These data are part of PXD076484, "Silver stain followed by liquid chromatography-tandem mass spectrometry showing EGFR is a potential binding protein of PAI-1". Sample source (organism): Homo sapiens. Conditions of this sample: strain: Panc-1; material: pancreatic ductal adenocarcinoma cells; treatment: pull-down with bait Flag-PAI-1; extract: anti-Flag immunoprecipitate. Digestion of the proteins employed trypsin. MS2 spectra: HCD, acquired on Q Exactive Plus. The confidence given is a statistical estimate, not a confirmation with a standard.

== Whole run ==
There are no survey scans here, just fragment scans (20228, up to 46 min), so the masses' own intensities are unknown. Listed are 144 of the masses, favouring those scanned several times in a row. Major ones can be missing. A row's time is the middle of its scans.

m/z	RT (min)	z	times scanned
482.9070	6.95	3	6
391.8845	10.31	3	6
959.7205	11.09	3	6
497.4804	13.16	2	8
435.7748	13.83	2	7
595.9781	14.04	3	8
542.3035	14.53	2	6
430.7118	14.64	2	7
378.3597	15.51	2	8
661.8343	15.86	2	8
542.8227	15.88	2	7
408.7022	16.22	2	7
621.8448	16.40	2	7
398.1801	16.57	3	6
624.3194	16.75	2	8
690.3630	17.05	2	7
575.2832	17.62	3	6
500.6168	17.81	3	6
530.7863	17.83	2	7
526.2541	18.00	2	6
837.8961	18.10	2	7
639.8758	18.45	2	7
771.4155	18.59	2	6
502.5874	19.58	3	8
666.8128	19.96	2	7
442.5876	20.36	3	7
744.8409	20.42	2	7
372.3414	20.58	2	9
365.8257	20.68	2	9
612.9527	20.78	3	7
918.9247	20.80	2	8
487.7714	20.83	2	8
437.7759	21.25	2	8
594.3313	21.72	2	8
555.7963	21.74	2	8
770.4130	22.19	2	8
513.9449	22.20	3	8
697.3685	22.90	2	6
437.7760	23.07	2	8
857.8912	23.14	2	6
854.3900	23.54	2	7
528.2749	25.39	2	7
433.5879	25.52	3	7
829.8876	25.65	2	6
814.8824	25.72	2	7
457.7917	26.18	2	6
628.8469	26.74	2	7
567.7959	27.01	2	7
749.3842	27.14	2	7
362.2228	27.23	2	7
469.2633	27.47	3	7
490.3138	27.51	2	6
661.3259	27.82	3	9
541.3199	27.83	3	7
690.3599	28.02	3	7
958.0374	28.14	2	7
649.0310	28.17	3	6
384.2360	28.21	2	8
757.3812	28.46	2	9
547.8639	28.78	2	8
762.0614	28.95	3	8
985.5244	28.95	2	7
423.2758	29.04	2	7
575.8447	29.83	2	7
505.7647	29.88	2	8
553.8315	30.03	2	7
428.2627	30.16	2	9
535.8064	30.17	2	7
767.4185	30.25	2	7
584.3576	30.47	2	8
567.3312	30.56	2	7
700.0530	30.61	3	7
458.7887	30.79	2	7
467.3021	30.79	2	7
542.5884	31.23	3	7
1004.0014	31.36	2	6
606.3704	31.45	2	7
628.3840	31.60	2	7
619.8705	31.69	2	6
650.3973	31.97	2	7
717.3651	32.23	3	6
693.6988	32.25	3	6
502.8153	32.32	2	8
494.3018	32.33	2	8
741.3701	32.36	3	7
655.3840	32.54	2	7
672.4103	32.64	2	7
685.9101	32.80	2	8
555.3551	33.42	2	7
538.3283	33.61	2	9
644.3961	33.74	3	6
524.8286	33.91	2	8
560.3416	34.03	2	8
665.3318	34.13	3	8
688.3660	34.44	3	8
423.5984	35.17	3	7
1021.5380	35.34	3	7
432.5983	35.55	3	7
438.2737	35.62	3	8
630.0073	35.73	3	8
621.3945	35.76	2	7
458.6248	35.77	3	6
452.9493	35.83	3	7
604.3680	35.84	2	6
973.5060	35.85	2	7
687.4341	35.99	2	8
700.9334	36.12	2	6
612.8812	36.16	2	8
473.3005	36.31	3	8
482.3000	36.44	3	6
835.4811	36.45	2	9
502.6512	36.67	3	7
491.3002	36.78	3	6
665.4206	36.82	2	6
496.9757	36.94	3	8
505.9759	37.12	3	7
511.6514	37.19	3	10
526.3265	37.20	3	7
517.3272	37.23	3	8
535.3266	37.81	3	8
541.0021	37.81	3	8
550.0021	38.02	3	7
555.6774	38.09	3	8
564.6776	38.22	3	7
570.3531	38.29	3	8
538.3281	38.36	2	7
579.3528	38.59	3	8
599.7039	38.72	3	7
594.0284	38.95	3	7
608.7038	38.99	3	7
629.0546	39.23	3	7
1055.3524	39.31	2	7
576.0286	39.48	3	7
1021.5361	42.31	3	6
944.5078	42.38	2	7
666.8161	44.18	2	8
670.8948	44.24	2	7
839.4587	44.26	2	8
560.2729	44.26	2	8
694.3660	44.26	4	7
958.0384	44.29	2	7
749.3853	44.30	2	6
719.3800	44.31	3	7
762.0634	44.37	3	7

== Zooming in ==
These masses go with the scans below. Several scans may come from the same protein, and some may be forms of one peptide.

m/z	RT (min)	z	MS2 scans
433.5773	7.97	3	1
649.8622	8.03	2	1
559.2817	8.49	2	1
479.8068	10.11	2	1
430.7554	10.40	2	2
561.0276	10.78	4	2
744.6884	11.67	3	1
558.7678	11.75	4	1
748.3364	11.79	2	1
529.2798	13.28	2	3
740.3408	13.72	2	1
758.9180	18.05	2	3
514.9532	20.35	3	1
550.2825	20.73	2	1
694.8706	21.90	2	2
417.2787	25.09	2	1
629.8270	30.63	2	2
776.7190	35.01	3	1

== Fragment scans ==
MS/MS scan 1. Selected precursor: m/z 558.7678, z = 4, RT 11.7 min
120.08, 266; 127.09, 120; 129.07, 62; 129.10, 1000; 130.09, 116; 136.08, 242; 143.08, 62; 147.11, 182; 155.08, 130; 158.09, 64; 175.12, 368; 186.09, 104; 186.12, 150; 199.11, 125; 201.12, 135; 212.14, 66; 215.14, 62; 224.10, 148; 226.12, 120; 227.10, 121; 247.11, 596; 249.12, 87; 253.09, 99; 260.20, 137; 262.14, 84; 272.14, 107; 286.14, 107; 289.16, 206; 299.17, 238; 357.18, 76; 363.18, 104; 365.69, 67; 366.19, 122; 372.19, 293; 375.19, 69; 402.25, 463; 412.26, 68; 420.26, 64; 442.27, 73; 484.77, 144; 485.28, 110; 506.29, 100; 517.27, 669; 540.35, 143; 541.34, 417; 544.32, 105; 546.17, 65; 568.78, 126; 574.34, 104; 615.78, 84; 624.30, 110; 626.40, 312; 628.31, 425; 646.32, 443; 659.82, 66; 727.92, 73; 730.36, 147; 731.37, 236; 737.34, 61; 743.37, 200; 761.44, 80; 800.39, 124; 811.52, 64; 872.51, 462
Marked peaks: 120.08 -> immonium F, 158.09 -> y1-NH3, 175.12 -> y1, 272.14 -> y2-NH3, 289.16 -> y2, 299.17 -> int QGI, 363.18 -> y6-H2O^2+, 372.19 -> y6^2+, 402.25 -> y3, 484.77 -> b8^2+, 517.27 -> y4, 574.34 -> b5, 615.78 -> b10-NH3^2+, 624.30 -> b10^2+, 628.31 -> y5-H2O, 646.32 -> y5, 659.82 -> b11^2+, 743.37 -> y6, 800.39 -> y7
Sequences that fit:
1. KFQGIKHEC(+47.98)QANGPEDLNR (confidence 85%)
Source protein: Destrin (DSTN, P60981)

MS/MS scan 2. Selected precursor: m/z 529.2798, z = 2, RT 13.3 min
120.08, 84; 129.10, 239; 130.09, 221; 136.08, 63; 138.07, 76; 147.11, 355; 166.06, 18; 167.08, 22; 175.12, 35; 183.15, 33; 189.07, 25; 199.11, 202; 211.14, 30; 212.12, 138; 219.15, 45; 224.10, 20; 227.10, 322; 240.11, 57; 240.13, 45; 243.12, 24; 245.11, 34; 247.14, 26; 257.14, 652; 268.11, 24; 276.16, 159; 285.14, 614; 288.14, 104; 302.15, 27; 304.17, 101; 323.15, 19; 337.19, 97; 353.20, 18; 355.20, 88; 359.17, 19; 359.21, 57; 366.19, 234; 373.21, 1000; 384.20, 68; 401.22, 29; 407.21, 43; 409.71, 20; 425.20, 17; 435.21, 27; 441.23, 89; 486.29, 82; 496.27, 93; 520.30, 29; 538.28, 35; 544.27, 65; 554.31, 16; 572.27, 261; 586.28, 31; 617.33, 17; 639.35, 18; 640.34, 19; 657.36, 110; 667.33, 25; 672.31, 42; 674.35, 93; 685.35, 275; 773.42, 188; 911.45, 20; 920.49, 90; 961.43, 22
Marked peaks: 120.08 -> immonium F, 129.10 -> y1-H2O, 130.09 -> y1-NH3, 147.11 -> y1, 183.15 -> int LP-CO, 189.07 -> int GM, 199.11 -> int PE-CO, 211.14 -> int LP, 219.15 -> int FV-CO, 227.10 -> int PE, 247.14 -> int FV, 257.14 -> a2, 276.16 -> y2, 285.14 -> b2, 288.14 -> int VGM, 302.15 -> int GML, 304.17 -> int FVG, 355.20 -> y3-H2O, 366.19 -> b3-H2O, 373.21 -> y3, 384.20 -> b3, 401.22 -> int VGML, 435.21 -> int FVGM, 441.23 -> b4, 486.29 -> y4, 544.27 -> a5, 572.27 -> b5, 617.33 -> y5, 657.36 -> a6, 674.35 -> y6, 685.35 -> b6, 773.42 -> y7, 911.45 -> b8, 920.49 -> y8
Sequences that fit:
1. HFVGMLPEK (confidence 99%)
Source protein: Destrin (DSTN, P60981)

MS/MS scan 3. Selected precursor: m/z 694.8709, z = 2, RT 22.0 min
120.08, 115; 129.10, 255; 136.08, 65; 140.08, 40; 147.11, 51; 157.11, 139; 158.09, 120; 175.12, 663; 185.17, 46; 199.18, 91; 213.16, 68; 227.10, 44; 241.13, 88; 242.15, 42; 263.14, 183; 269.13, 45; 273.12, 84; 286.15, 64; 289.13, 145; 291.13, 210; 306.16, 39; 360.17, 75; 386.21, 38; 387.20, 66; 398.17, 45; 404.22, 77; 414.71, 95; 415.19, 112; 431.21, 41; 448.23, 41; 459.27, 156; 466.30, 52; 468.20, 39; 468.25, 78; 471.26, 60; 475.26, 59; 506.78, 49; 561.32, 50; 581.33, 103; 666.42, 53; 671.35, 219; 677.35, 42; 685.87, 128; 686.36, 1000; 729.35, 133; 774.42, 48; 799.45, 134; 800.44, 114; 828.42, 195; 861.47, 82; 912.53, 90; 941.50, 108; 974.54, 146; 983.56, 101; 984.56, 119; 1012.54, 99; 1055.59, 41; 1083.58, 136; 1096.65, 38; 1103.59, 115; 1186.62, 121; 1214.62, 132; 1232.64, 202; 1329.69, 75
Marked peaks: 157.11 -> y1-H2O, 158.09 -> y1-NH3, 175.12 -> y1, 185.17 -> int VL-CO, 213.16 -> int VL, 269.13 -> b2-NH3, 286.15 -> b2, 289.13 -> y2-NH3, 306.16 -> y2, 360.17 -> y3-NH3, 387.20 -> a3, 398.17 -> b3-NH3, 414.71 -> b7^2+, 415.19 -> b3, 431.21 -> y4-NH3, 448.23 -> y4, 471.26 -> b8^2+, 506.78 -> b9^2+, 561.32 -> y5, 685.87 -> parent-H2O^2+, 686.36 -> parent-NH3^2+, 729.35 -> b6, 774.42 -> y7, 828.42 -> b7, 861.47 -> y8, 941.50 -> b8, 974.54 -> y9, 1012.54 -> b9, 1055.59 -> a10, 1083.58 -> b10, 1103.59 -> y10, 1186.62 -> a11, 1214.62 -> b11, 1232.64 -> y11
Sequences that fit:
1. REELSNVLAAMR (confidence 99%)
Source protein: Large ribosomal subunit protein eL36 (RPL36, Q9Y3U8)

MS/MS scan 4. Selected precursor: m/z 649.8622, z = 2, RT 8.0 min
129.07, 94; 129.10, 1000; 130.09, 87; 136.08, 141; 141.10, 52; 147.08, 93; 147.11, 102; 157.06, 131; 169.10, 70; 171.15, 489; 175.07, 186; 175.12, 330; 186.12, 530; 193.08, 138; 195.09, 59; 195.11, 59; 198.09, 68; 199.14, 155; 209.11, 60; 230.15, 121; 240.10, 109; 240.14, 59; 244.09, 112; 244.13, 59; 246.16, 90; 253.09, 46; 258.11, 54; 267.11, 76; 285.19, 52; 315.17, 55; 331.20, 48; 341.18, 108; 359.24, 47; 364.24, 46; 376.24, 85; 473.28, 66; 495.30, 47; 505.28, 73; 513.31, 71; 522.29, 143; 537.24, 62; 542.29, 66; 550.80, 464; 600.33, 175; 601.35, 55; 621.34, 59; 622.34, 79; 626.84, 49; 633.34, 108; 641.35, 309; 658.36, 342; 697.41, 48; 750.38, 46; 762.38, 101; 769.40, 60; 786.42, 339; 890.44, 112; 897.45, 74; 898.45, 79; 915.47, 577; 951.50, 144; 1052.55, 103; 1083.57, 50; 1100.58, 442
Marked peaks: 171.15 -> a2, 175.12 -> y1, 186.12 -> int GK, 199.14 -> b2, 240.10 -> int EQ-H2O, 246.16 -> y2, 258.11 -> int EQ, 285.19 -> int VGK, 315.17 -> int GKE, 341.18 -> b7-NH3^2+, 359.24 -> y3, 473.28 -> y4, 495.30 -> b5-H2O, 513.31 -> b5, 522.29 -> y9^2+, 542.29 -> y10-NH3^2+, 550.80 -> y10^2+, 600.33 -> y11^2+, 601.35 -> y5, 641.35 -> parent-NH3^2+, 658.36 -> y6, 769.40 -> y7-NH3, 786.42 -> y7, 897.45 -> y8-H2O, 898.45 -> y8-NH3, 915.47 -> y8, 1083.57 -> y10-NH3, 1100.58 -> y10
Sequences that fit:
1. VVGKEQGQNLAR (confidence 99%)
Source protein: Ras-related protein Rap-1b (RAP1B, P61224) (or a close relative)

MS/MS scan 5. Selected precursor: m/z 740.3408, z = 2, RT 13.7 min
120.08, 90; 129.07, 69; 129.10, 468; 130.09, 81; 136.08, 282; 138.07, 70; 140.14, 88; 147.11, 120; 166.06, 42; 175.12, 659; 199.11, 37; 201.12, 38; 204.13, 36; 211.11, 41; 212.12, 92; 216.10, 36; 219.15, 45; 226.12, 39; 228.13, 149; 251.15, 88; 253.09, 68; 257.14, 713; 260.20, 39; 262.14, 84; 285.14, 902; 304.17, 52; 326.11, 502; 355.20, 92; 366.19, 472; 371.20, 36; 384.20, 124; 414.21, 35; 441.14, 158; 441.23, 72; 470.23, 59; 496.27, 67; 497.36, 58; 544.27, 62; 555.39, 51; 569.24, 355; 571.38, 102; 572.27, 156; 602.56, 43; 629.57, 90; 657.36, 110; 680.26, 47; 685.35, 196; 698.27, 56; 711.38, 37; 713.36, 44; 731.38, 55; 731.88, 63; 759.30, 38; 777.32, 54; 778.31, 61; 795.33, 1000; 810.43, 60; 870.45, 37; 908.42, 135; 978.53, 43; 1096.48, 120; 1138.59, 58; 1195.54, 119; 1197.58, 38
Compared with scan 2, the neutral mass is about 422.12 Da heavier. Shared peaks include that scan's b2, b3, b4, b5 and b6. Moved by the same mass: that scan's y1 to 569.24 (y4 here), y2 to 698.27 (y5 here), y3 to 795.33 (y6 here), y4 to 908.42 (y7 here), y6 to 1096.48 (y9 here).
Marked peaks: 120.08 -> immonium F, 175.12 -> y1, 257.14 -> a2, 285.14 -> b2, 304.17 -> int FVG, 326.11 -> y2, 355.20 -> int PEK, 366.19 -> b3-H2O, 384.20 -> b3, 441.14 -> y3, 441.23 -> b4, 470.23 -> int PEKD, 544.27 -> a5, 569.24 -> y4, 572.27 -> b5, 657.36 -> a6, 680.26 -> y5-H2O, 685.35 -> b6, 698.27 -> y5, 777.32 -> y6-H2O, 778.31 -> y6-NH3, 795.33 -> y6, 908.42 -> y7, 1096.48 -> y9, 1195.54 -> y10
Sequences that fit:
1. HFVGMLPEKDC(+47.98)R (confidence 90%)
Source protein: Destrin (DSTN, P60981)

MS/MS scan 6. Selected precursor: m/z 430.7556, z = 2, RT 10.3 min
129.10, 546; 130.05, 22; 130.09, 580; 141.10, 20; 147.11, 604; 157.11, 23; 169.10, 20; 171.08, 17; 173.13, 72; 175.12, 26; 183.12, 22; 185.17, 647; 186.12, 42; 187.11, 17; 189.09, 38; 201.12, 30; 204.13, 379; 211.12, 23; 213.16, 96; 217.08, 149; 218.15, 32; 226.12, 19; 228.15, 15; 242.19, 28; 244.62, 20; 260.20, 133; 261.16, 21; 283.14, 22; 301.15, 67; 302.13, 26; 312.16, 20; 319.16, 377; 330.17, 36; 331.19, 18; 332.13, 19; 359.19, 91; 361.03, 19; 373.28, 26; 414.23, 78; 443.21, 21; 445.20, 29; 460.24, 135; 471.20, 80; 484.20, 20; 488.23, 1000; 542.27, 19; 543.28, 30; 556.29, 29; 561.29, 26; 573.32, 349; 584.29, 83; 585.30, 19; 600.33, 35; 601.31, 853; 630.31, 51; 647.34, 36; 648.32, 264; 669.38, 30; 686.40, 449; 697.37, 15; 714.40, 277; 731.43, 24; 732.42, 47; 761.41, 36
Marked peaks: 129.10 -> y1-H2O, 130.09 -> y1-NH3, 147.11 -> y1, 211.12 -> b2-NH3, 228.15 -> b2, 242.19 -> y2-H2O, 244.62 -> b4^2+, 260.20 -> y2, 331.19 -> a3, 332.13 -> int AME, 359.19 -> b3, 373.28 -> y3, 460.24 -> a4, 471.20 -> b4-NH3, 488.23 -> b4, 573.32 -> a5, 584.29 -> b5-NH3, 601.31 -> b5, 686.40 -> a6, 697.37 -> b6-NH3, 714.40 -> b6
Sequences that fit:
1. RAMELLK (confidence 95%)
Source protein: Large ribosomal subunit protein eL36 (RPL36, Q9Y3U8) (or a close relative)

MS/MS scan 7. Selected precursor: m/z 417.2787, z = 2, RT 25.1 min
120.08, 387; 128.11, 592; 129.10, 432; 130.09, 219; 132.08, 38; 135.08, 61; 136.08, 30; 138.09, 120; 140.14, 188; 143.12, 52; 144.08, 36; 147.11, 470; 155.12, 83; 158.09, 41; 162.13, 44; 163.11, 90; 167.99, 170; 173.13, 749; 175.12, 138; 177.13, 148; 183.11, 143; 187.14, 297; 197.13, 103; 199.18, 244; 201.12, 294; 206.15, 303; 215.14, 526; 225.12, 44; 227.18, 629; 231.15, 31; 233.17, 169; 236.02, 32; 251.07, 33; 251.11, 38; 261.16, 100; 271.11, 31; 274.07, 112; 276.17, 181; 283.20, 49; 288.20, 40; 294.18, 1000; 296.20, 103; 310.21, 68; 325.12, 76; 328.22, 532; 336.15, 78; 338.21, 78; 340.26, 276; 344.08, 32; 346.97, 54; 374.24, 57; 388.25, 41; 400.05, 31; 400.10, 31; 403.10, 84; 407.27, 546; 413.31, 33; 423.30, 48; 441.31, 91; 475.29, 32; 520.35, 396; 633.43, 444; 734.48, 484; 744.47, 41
Marked peaks: 120.08 -> immonium F, 129.10 -> y1-H2O, 130.09 -> y1-NH3, 147.11 -> y1, 173.13 -> a2, 183.11 -> b2-H2O, 187.14 -> int TL-CO, 197.13 -> int TL-H2O, 199.18 -> int LL-CO, 201.12 -> b2, 215.14 -> int TL, 227.18 -> int LL, 233.17 -> int LF-CO, 261.16 -> int LF, 276.17 -> y2-H2O, 294.18 -> y2, 296.20 -> b3-H2O, 310.21 -> int TLL-H2O, 328.22 -> int TLL, 340.26 -> int LLL, 374.24 -> int LLF, 407.27 -> y3, 441.31 -> int TLLL, 520.35 -> y4, 633.43 -> y5, 734.48 -> y6
Sequences that fit:
1. VTLLLFK (confidence 50%)
2. VTLIIFK (confidence 50%)
Source protein: EKC/KEOPS complex subunit TPRKB (TPRKB, Q9Y3C4) (or a close relative)

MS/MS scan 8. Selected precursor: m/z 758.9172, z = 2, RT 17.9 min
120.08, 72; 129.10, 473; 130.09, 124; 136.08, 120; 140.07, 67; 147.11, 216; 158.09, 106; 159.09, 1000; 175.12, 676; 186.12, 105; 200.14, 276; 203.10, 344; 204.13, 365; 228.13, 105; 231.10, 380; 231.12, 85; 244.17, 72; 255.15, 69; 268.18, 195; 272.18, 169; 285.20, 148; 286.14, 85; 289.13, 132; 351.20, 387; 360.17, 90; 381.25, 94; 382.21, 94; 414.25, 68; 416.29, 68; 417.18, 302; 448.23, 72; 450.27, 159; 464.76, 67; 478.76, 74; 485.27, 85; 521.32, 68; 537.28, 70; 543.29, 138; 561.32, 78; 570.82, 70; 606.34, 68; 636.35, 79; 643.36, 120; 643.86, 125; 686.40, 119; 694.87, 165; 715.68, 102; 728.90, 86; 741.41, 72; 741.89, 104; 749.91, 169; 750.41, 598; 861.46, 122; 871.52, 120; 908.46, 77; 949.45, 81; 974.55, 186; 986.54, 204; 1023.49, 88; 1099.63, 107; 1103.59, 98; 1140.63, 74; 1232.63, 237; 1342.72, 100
Against scan 3, this peptide measures about 128.09 Da heavier. Recurring here: that scan's y1, y4, y5, y8, y9, y10 and y11. Moved by the same mass, divided by the ion's charge: scan 3's b2 to 414.25 (b3 here), b3 to 543.29 (b4 here), b7^2+ to 478.76 (b8^2+ here), b9 to 1140.63 (b10 here), b9^2+ to 570.82 (b10^2+ here).
Marked peaks: 158.09 -> y1-NH3, 175.12 -> y1, 268.18 -> b2-NH3, 285.20 -> b2, 289.13 -> y2-NH3, 360.17 -> y3-NH3, 414.25 -> b3, 448.23 -> y4, 478.76 -> b8^2+, 543.29 -> b4, 561.32 -> y5, 570.82 -> b10^2+, 606.34 -> b11^2+, 643.36 -> y6-NH3, 694.87 -> y12^2+, 749.91 -> parent-H2O^2+, 750.41 -> parent-NH3^2+, 861.46 -> y8, 974.55 -> y9, 1103.59 -> y10, 1140.63 -> b10, 1232.63 -> y11, 1342.72 -> b12
Sequences that fit:
1. KREELSNVLAAMR (confidence 99%)
Source protein: Large ribosomal subunit protein eL36 (RPL36, Q9Y3U8)
Likely interfering peptide: TEWLDGKHVVFGK (2+, m/z 758.40): 147.11 -> y1, 204.13 -> y2, 231.10 -> b2, 351.20 -> y3, 417.18 -> b3, 450.27 -> y4, 686.40 -> y6, 871.52 -> y8, 986.54 -> y9, 1099.63 -> y10

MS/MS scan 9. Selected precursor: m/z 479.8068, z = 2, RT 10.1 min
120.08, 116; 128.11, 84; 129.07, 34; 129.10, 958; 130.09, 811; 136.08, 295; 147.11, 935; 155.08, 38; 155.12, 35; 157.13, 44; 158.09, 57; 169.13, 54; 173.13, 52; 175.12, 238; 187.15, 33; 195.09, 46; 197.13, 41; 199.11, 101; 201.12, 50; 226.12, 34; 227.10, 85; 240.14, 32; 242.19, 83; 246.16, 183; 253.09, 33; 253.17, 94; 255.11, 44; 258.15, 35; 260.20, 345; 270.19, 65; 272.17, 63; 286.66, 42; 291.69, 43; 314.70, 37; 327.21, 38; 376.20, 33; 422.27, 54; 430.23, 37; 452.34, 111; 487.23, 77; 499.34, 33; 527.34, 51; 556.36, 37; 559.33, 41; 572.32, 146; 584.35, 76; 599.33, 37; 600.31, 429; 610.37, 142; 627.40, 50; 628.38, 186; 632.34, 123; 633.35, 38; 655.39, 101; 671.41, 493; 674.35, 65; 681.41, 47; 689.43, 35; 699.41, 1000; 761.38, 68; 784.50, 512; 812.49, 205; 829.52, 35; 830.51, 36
Marked peaks: 129.10 -> y1-H2O, 130.09 -> y1-NH3, 147.11 -> y1, 173.13 -> int SL-CO, 201.12 -> int SL, 240.14 -> int GSL-H2O, 242.19 -> y2-H2O, 253.17 -> b2-NH3, 258.15 -> int GSL, 260.20 -> y2, 270.19 -> b2, 314.70 -> b6^2+, 327.21 -> b3, 499.34 -> a5, 527.34 -> b5, 610.37 -> b6-H2O, 628.38 -> b6, 671.41 -> y7-H2O, 681.41 -> b7-H2O, 689.43 -> y7, 699.41 -> b7, 784.50 -> a8, 812.49 -> b8
Sequences that fit:
1. LRGSLTAIK (confidence 99%)
Source protein: Mitochondrial import inner membrane translocase subunit Tim17-A (TIMM17A, Q99595)

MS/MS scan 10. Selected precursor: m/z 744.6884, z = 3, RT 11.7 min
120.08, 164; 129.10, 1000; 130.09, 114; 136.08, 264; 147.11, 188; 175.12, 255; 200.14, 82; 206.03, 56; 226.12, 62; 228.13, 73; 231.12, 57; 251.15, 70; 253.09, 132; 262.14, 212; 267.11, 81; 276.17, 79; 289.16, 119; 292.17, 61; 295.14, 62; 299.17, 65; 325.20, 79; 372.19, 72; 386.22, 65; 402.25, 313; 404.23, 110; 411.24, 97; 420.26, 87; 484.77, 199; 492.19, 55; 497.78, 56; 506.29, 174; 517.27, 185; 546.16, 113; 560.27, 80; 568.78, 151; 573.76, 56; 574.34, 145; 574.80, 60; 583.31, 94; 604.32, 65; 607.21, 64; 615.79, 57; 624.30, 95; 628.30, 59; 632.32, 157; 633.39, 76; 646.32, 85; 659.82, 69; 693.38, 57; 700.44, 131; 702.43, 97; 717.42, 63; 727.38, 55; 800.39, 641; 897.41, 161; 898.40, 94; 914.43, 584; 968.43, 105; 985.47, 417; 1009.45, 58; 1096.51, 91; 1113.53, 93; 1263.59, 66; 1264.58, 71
Same neutral mass as scan 1, at another charge and at about the same time. The peaks in common include that scan's b11^2+, y1, y2, y3, y4, y5, y6^2+ and y7.
Marked peaks: 120.08 -> immonium F, 175.12 -> y1, 200.14 -> int LN-CO, 228.13 -> int LN, 267.11 -> int HE, 276.17 -> b2, 289.16 -> y2, 299.17 -> int QGI, 372.19 -> y6^2+, 386.22 -> b3-H2O, 402.25 -> y3, 404.23 -> b3, 411.24 -> b7-H2O^2+, 484.77 -> b8^2+, 517.27 -> y4, 546.16 -> int HEC(+47.98)Q, 560.27 -> b9^2+, 574.34 -> b5, 615.79 -> b10-NH3^2+, 624.30 -> b10^2+, 628.30 -> y5-H2O, 646.32 -> y5, 659.82 -> b11^2+, 702.43 -> b6, 800.39 -> y7, 897.41 -> y8-NH3, 914.43 -> y8, 985.47 -> y9, 1096.51 -> y10-NH3, 1113.53 -> y10
Sequences that fit:
1. KFQGIKHEC(+47.98)QANGPEDLNR (confidence 90%)
Source protein: Destrin (DSTN, P60981)

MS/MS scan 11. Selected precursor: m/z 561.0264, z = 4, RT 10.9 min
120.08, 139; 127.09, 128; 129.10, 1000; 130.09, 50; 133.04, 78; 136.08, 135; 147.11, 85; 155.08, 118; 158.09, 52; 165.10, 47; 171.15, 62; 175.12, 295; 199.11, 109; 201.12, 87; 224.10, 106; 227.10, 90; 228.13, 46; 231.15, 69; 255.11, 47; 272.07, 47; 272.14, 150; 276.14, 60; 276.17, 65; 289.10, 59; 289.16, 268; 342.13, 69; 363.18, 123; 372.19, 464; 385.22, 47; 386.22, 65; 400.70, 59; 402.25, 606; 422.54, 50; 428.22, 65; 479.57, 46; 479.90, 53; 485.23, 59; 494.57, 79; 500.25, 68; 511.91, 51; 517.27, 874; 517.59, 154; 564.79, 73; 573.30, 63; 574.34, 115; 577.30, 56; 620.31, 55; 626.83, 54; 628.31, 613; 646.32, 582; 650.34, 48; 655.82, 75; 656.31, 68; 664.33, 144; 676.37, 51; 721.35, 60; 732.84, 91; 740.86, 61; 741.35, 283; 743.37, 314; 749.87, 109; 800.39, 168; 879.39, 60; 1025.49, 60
Against scan 10, the neutral mass is about 9.03 Da heavier. The peaks in common include that scan's b5, y1, y2, y3, y4, y5, y6^2+ and y7. Shifted by that mass, divided by the ion's charge: scan 10's b9^2+ to 564.79, b11^2+ to 664.33.
Marked peaks: 120.08 -> immonium F, 127.09 -> int GP-CO, 133.04 -> immonium C(cam), 155.08 -> int GP, 158.09 -> y1-NH3, 175.12 -> y1, 199.11 -> int PE-CO, 227.10 -> int PE, 228.13 -> int LN, 272.14 -> y2-NH3, 276.14 -> int FQ, 276.17 -> b2, 289.10 -> int C(+57.02)Q, 289.16 -> y2, 342.13 -> int PED, 363.18 -> y6-H2O^2+, 372.19 -> y6^2+, 385.22 -> y3-NH3, 386.22 -> b3-H2O, 400.70 -> y7^2+, 402.25 -> y3, 500.25 -> b13^3+, 517.27 -> y4, 564.79 -> b9^2+, 574.34 -> b5, 620.31 -> b10-NH3^2+, 628.31 -> y5-H2O, 646.32 -> y5, 655.82 -> b11-NH3^2+, 664.33 -> b11^2+, 721.35 -> b12^2+, 740.86 -> b13-H2O^2+, 741.35 -> b13-NH3^2+, 743.37 -> y6, 749.87 -> b13^2+, 800.39 -> y7
Sequences that fit:
1. KFQGIKHEC(+57.02)QANGPEDLNR (confidence 99%)
Source protein: Destrin (DSTN, P60981)

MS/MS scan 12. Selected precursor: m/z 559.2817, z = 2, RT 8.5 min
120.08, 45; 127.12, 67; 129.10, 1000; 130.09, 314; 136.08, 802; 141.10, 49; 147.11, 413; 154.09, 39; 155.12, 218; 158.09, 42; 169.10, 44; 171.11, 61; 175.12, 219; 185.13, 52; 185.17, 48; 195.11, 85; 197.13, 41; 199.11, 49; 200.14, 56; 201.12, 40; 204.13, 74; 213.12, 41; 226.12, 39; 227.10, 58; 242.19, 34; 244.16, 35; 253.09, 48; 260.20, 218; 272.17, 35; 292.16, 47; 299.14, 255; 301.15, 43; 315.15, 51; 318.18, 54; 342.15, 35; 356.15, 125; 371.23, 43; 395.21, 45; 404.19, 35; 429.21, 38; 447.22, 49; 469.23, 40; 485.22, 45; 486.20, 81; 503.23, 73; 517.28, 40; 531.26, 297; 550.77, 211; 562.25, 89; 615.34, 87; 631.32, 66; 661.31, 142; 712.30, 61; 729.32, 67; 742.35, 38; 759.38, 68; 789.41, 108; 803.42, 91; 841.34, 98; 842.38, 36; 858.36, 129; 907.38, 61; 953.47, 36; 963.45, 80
Marked peaks: 127.12 -> a1, 129.10 -> y1-H2O, 130.09 -> y1-NH3, 147.11 -> y1, 155.12 -> b1, 242.19 -> y2-H2O, 260.20 -> y2, 315.15 -> b2, 356.15 -> int PEE, 371.23 -> y3-H2O, 469.23 -> int PEEI, 485.22 -> b4-H2O, 486.20 -> b4-NH3, 503.23 -> b4, 550.77 -> parent-NH3^2+, 615.34 -> y5, 712.30 -> b6-NH3, 729.32 -> b6, 803.42 -> y7, 841.34 -> b7-NH3, 858.36 -> b7, 963.45 -> y8
Sequences that fit:
1. (+26.02)-KC(+57.02)STPEEIK (confidence 90%)
Source protein: Destrin (DSTN, P60981)

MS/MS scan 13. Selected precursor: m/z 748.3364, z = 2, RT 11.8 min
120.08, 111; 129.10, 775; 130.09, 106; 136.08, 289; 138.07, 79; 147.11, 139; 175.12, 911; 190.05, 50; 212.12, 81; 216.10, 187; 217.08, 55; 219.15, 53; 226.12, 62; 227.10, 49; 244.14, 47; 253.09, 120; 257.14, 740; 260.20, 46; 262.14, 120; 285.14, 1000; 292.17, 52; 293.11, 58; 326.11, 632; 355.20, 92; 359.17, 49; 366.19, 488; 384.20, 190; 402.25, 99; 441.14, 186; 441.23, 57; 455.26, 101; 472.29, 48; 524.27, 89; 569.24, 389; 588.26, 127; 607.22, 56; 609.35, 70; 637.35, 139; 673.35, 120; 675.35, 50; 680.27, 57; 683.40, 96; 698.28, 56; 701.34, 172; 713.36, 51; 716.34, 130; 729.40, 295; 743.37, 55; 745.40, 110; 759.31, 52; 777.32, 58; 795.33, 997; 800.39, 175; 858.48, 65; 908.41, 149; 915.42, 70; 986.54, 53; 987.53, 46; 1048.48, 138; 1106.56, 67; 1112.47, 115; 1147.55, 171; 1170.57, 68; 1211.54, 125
Compared with scan 5, the neutral mass is about 15.99 Da heavier. Shared peaks include scan 5's b4, y1, y2, y3, y4, y5, y6 and y7. Shifted by that mass: that scan's b5 to 588.26, b6 to 701.34, y9 to 1112.47, y10 to 1211.54.
Marked peaks: 120.08 -> immonium F, 175.12 -> y1, 227.10 -> int PE, 257.14 -> a2, 285.14 -> b2, 326.11 -> y2, 355.20 -> int PEK, 366.19 -> b3-H2O, 384.20 -> b3, 441.14 -> y3, 441.23 -> b4, 524.27 -> b5-CH4SO, 569.24 -> y4, 588.26 -> b5, 637.35 -> b6-CH4SO, 673.35 -> a6, 680.27 -> y5-H2O, 698.28 -> y5, 701.34 -> b6, 716.34 -> parent-CH4SO^2+, 777.32 -> y6-H2O, 795.33 -> y6, 908.41 -> y7, 1048.48 -> y9-CH4SO, 1106.56 -> b10-CH4SO, 1112.47 -> y9, 1147.55 -> y10-CH4SO, 1170.57 -> b10, 1211.54 -> y10
Sequences that fit:
1. HFVGM(+15.99)LPEKDC(+47.98)R (confidence 90%)
Source protein: Destrin (DSTN, P60981)

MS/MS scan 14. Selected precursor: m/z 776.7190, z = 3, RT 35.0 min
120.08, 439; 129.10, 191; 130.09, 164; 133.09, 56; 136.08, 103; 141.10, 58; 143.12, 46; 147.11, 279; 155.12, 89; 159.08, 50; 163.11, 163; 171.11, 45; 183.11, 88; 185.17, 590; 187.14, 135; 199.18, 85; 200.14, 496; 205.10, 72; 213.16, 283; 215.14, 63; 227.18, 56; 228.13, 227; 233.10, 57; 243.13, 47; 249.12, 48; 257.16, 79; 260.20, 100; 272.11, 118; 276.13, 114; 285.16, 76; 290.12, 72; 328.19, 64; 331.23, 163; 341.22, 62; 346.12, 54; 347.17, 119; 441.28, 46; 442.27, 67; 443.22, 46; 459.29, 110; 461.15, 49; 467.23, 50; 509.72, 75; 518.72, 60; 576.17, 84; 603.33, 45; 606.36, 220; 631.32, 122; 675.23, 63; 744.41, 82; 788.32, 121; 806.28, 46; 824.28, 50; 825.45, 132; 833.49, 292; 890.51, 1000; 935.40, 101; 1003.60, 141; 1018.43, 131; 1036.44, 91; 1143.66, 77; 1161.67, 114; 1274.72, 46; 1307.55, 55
Marked peaks: 120.08 -> immonium F, 129.10 -> y1-H2O, 130.09 -> y1-NH3, 143.12 -> int IG-CO, 147.11 -> y1, 159.08 -> int GT, 171.11 -> int IG, 185.17 -> a2, 187.14 -> int TI-CO, 205.10 -> int TM-CO, 213.16 -> b2, 215.14 -> int TI, 228.13 -> int IGG, 233.10 -> int TM, 249.12 -> int FT, 260.20 -> y2, 272.11 -> int TMG-H2O, 276.13 -> int FQ, 285.16 -> int IGGG, 290.12 -> int TMG, 328.19 -> b3, 331.23 -> y3, 346.12 -> int C(+57.02)GGA, 347.17 -> int FQA, 441.28 -> y4-H2O, 442.27 -> y4-NH3, 443.22 -> b4, 459.29 -> y4, 606.36 -> y5, 788.32 -> b8, 833.49 -> y8, 890.51 -> y9, 935.40 -> b9, 1003.60 -> y10, 1018.43 -> b10-H2O, 1036.44 -> b10, 1143.66 -> y12-H2O, 1161.67 -> y12, 1307.55 -> b13-H2O
Sequences that fit:
1. IVDDC(+57.02)GGAFTMGTIGGGIFQAIK (confidence 99%)
Source protein: Mitochondrial import inner membrane translocase subunit Tim17-A (TIMM17A, Q99595)

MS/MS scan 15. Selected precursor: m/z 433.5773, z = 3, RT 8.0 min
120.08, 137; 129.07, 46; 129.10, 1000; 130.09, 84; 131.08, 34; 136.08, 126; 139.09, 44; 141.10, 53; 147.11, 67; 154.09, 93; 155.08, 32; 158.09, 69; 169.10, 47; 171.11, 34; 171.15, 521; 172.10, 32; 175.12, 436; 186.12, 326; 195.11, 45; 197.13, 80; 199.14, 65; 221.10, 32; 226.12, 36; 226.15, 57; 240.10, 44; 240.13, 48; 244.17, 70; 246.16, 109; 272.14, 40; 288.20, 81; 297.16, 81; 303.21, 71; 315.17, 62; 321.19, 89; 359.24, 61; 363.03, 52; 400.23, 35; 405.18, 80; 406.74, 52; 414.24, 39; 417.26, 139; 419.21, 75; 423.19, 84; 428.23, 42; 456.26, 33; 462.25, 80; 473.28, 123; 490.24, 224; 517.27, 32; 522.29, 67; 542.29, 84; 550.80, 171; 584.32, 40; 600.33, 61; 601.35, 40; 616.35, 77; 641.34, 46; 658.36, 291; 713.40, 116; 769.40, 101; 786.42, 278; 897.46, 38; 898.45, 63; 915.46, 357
Same neutral mass as scan 4, at another charge and at about the same time. Recurring here: that scan's y4, y5, y6, y7, y8, y9^2+, y10^2+ and y11^2+.
Marked peaks: 158.09 -> y1-NH3, 171.15 -> a2, 175.12 -> y1, 186.12 -> int GK, 199.14 -> b2, 246.16 -> y2, 297.16 -> int GKE-H2O, 315.17 -> int GKE, 359.24 -> y3, 414.24 -> int VGKE, 456.26 -> y4-NH3, 473.28 -> y4, 522.29 -> y9^2+, 542.29 -> y10-NH3^2+, 550.80 -> y10^2+, 584.32 -> y5-NH3, 600.33 -> y11^2+, 601.35 -> y5, 641.34 -> y6-NH3, 658.36 -> y6, 769.40 -> y7-NH3, 786.42 -> y7, 897.46 -> y8-H2O, 898.45 -> y8-NH3, 915.46 -> y8
Sequences that fit:
1. VVGKEQGQNLAR (confidence 99%)
Source protein: Ras-related protein Rap-1b (RAP1B, P61224) (or a close relative)

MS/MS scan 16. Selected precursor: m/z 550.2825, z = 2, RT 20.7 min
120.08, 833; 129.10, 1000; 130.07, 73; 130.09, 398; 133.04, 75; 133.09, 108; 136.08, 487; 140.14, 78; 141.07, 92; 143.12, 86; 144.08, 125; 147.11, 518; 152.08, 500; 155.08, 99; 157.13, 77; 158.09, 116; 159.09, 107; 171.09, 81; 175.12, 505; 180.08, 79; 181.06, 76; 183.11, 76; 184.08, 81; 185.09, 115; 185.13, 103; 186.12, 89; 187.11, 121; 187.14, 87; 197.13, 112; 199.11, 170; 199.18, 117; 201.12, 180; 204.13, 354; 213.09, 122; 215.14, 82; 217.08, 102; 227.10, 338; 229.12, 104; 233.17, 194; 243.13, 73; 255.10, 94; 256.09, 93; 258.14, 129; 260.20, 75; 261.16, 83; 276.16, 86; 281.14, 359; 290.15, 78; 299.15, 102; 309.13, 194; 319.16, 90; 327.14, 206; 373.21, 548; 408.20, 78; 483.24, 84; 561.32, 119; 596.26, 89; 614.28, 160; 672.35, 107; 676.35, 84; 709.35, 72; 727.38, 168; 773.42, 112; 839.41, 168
Compared with scan 2, the neutral mass is about 42.01 Da heavier. The peaks in common include scan 2's y1, y2, y3 and y7. Shifted by that mass: scan 2's b2 to 327.14, b4 to 483.24, b5 to 614.28.
Marked peaks: 120.08 -> immonium F, 129.10 -> y1-H2O, 130.09 -> y1-NH3, 147.11 -> y1, 152.08 -> a1, 180.08 -> b1, 258.14 -> y2-H2O, 276.16 -> y2, 299.15 -> a2, 309.13 -> b2-H2O, 327.14 -> b2, 373.21 -> y3, 408.20 -> b3-H2O, 483.24 -> b4, 596.26 -> b5-H2O, 614.28 -> b5, 709.35 -> b6-H2O, 773.42 -> y7
Sequences that fit:
1. (+42.01)-HFVGMLPEK (confidence 85%)
Source protein: Destrin (DSTN, P60981)

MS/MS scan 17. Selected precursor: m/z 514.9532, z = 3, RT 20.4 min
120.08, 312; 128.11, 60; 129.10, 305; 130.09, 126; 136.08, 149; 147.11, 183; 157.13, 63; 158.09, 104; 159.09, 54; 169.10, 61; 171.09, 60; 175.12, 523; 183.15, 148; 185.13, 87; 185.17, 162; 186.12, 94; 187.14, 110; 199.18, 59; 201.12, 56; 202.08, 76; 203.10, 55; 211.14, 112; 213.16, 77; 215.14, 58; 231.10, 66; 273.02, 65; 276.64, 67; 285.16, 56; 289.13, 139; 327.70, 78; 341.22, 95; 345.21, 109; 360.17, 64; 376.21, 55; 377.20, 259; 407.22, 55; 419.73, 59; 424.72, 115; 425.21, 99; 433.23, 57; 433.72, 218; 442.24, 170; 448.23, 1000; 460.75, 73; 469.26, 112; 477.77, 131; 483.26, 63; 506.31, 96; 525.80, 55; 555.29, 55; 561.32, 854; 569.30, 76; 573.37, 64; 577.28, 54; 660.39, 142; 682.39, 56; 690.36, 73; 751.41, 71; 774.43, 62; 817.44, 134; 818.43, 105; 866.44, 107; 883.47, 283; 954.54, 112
Marked peaks: 157.13 -> int LA-CO, 158.09 -> y1-NH3, 175.12 -> y1, 185.13 -> int LA, 185.17 -> int VL-CO, 201.12 -> int LS, 202.08 -> int SN, 213.16 -> int VL, 276.64 -> b4-NH3^2+, 285.16 -> b4^2+, 289.13 -> y2-NH3, 360.17 -> y3-NH3, 376.21 -> b6-H2O^2+, 377.20 -> y3, 433.23 -> b7-H2O^2+, 433.72 -> b7-NH3^2+, 442.24 -> b7^2+, 448.23 -> y4, 483.26 -> b8-NH3^2+, 561.32 -> y5, 569.30 -> b4, 660.39 -> y6, 682.39 -> b5, 751.41 -> b6-H2O, 774.43 -> y7, 866.44 -> b7-NH3, 883.47 -> b7
Sequences that fit:
1. (+26.02)-KREELSNVLAAMR (confidence 45%)
Source protein: Large ribosomal subunit protein eL36 (RPL36, Q9Y3U8), if the peptide is right

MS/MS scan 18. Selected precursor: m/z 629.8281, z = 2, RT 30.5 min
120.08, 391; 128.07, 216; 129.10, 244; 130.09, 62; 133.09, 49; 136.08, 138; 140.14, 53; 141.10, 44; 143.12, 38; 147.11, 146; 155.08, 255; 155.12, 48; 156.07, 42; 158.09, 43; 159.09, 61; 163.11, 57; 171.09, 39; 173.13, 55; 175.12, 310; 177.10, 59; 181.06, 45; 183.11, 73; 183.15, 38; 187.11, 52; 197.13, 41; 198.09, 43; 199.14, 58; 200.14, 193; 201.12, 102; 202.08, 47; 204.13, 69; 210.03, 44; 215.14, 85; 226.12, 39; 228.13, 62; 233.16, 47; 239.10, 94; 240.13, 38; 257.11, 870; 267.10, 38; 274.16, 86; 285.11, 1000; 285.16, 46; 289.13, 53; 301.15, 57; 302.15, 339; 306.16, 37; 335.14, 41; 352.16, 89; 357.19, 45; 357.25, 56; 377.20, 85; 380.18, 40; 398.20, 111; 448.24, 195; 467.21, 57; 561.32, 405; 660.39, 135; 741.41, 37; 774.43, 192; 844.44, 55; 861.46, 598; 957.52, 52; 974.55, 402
Compared with scan 3, the neutral mass is about 130.09 Da lighter. The peaks in common include scan 3's y1, y2, y4, y5, y7, y8 and y9. Moved by the same mass: scan 3's b2 to 156.07 (b1 here), b3 to 285.11 (b2 here).
Marked peaks: 128.07 -> a1, 156.07 -> b1, 158.09 -> y1-NH3, 173.13 -> int LS-CO, 175.12 -> y1, 183.11 -> int LS-H2O, 201.12 -> int LS, 202.08 -> int SN, 257.11 -> a2, 267.10 -> b2-H2O, 285.11 -> b2, 289.13 -> y2-NH3, 301.15 -> int SNV, 306.16 -> y2, 377.20 -> y3, 380.18 -> b3-H2O, 398.20 -> b3, 448.24 -> y4, 467.21 -> b4-H2O, 561.32 -> y5, 660.39 -> y6, 774.43 -> y7, 844.44 -> y8-NH3, 861.46 -> y8, 957.52 -> y9-NH3, 974.55 -> y9
Sequences that fit:
1. (+26.02)-EELSNVLAAMR (confidence 85%)
Source protein: Large ribosomal subunit protein eL36 (RPL36, Q9Y3U8)

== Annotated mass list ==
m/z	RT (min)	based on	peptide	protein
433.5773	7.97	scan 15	VVGKEQGQNLAR	RAP1B (or a close relative)
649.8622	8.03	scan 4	VVGKEQGQNLAR	RAP1B (or a close relative)
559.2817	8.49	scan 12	(+26.02)-KC(+57.02)STPEEIK	DSTN
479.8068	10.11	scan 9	LRGSLTAIK	TIMM17A
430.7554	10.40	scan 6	RAMELLK	RPL36 (or a close relative)
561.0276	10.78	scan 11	KFQGIKHEC(+57.02)QANGPEDLNR	DSTN
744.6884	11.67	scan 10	KFQGIKHEC(+47.98)QANGPEDLNR	DSTN
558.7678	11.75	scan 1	KFQGIKHEC(+47.98)QANGPEDLNR	DSTN
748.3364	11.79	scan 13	HFVGM(+15.99)LPEKDC(+47.98)R	DSTN
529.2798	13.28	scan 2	HFVGMLPEK	DSTN
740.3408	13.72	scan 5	HFVGMLPEKDC(+47.98)R	DSTN
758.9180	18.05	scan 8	KREELSNVLAAMR	RPL36
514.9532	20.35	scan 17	(+26.02)-KREELSNVLAAMR (only a guess)	RPL36, if the peptide is right
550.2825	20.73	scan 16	(+42.01)-HFVGMLPEK	DSTN
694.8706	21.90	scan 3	REELSNVLAAMR	RPL36
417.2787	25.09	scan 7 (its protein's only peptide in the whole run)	VTLLLFK (I or L uncertain)	TPRKB (or a close relative) (rests on one peptide)
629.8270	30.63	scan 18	(+26.02)-EELSNVLAAMR	RPL36
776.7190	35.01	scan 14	IVDDC(+57.02)GGAFTMGTIGGGIFQAIK	TIMM17A

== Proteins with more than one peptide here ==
- Scans 1, 2, 5, 10, 11, 12, 13 and 16: 4 peptides of Destrin (DSTN, P60981). These scans cover residues 22-30, 70-81 and 127-145 of its 165 residues.
- Scans 3, 6, 8 and 18: 4 peptides of Large ribosomal subunit protein eL36 (RPL36, Q9Y3U8). These scans cover residues 56-62 and 86-98 of its 105 residues. 1 of the peptides could also come from a close relative. Scan 17 may belong here too.
- Scans 9 and 14: 2 peptides of Mitochondrial import inner membrane translocase subunit Tim17-A (TIMM17A, Q99595). These scans cover residues 13-35 and 48-56 of its 171 residues.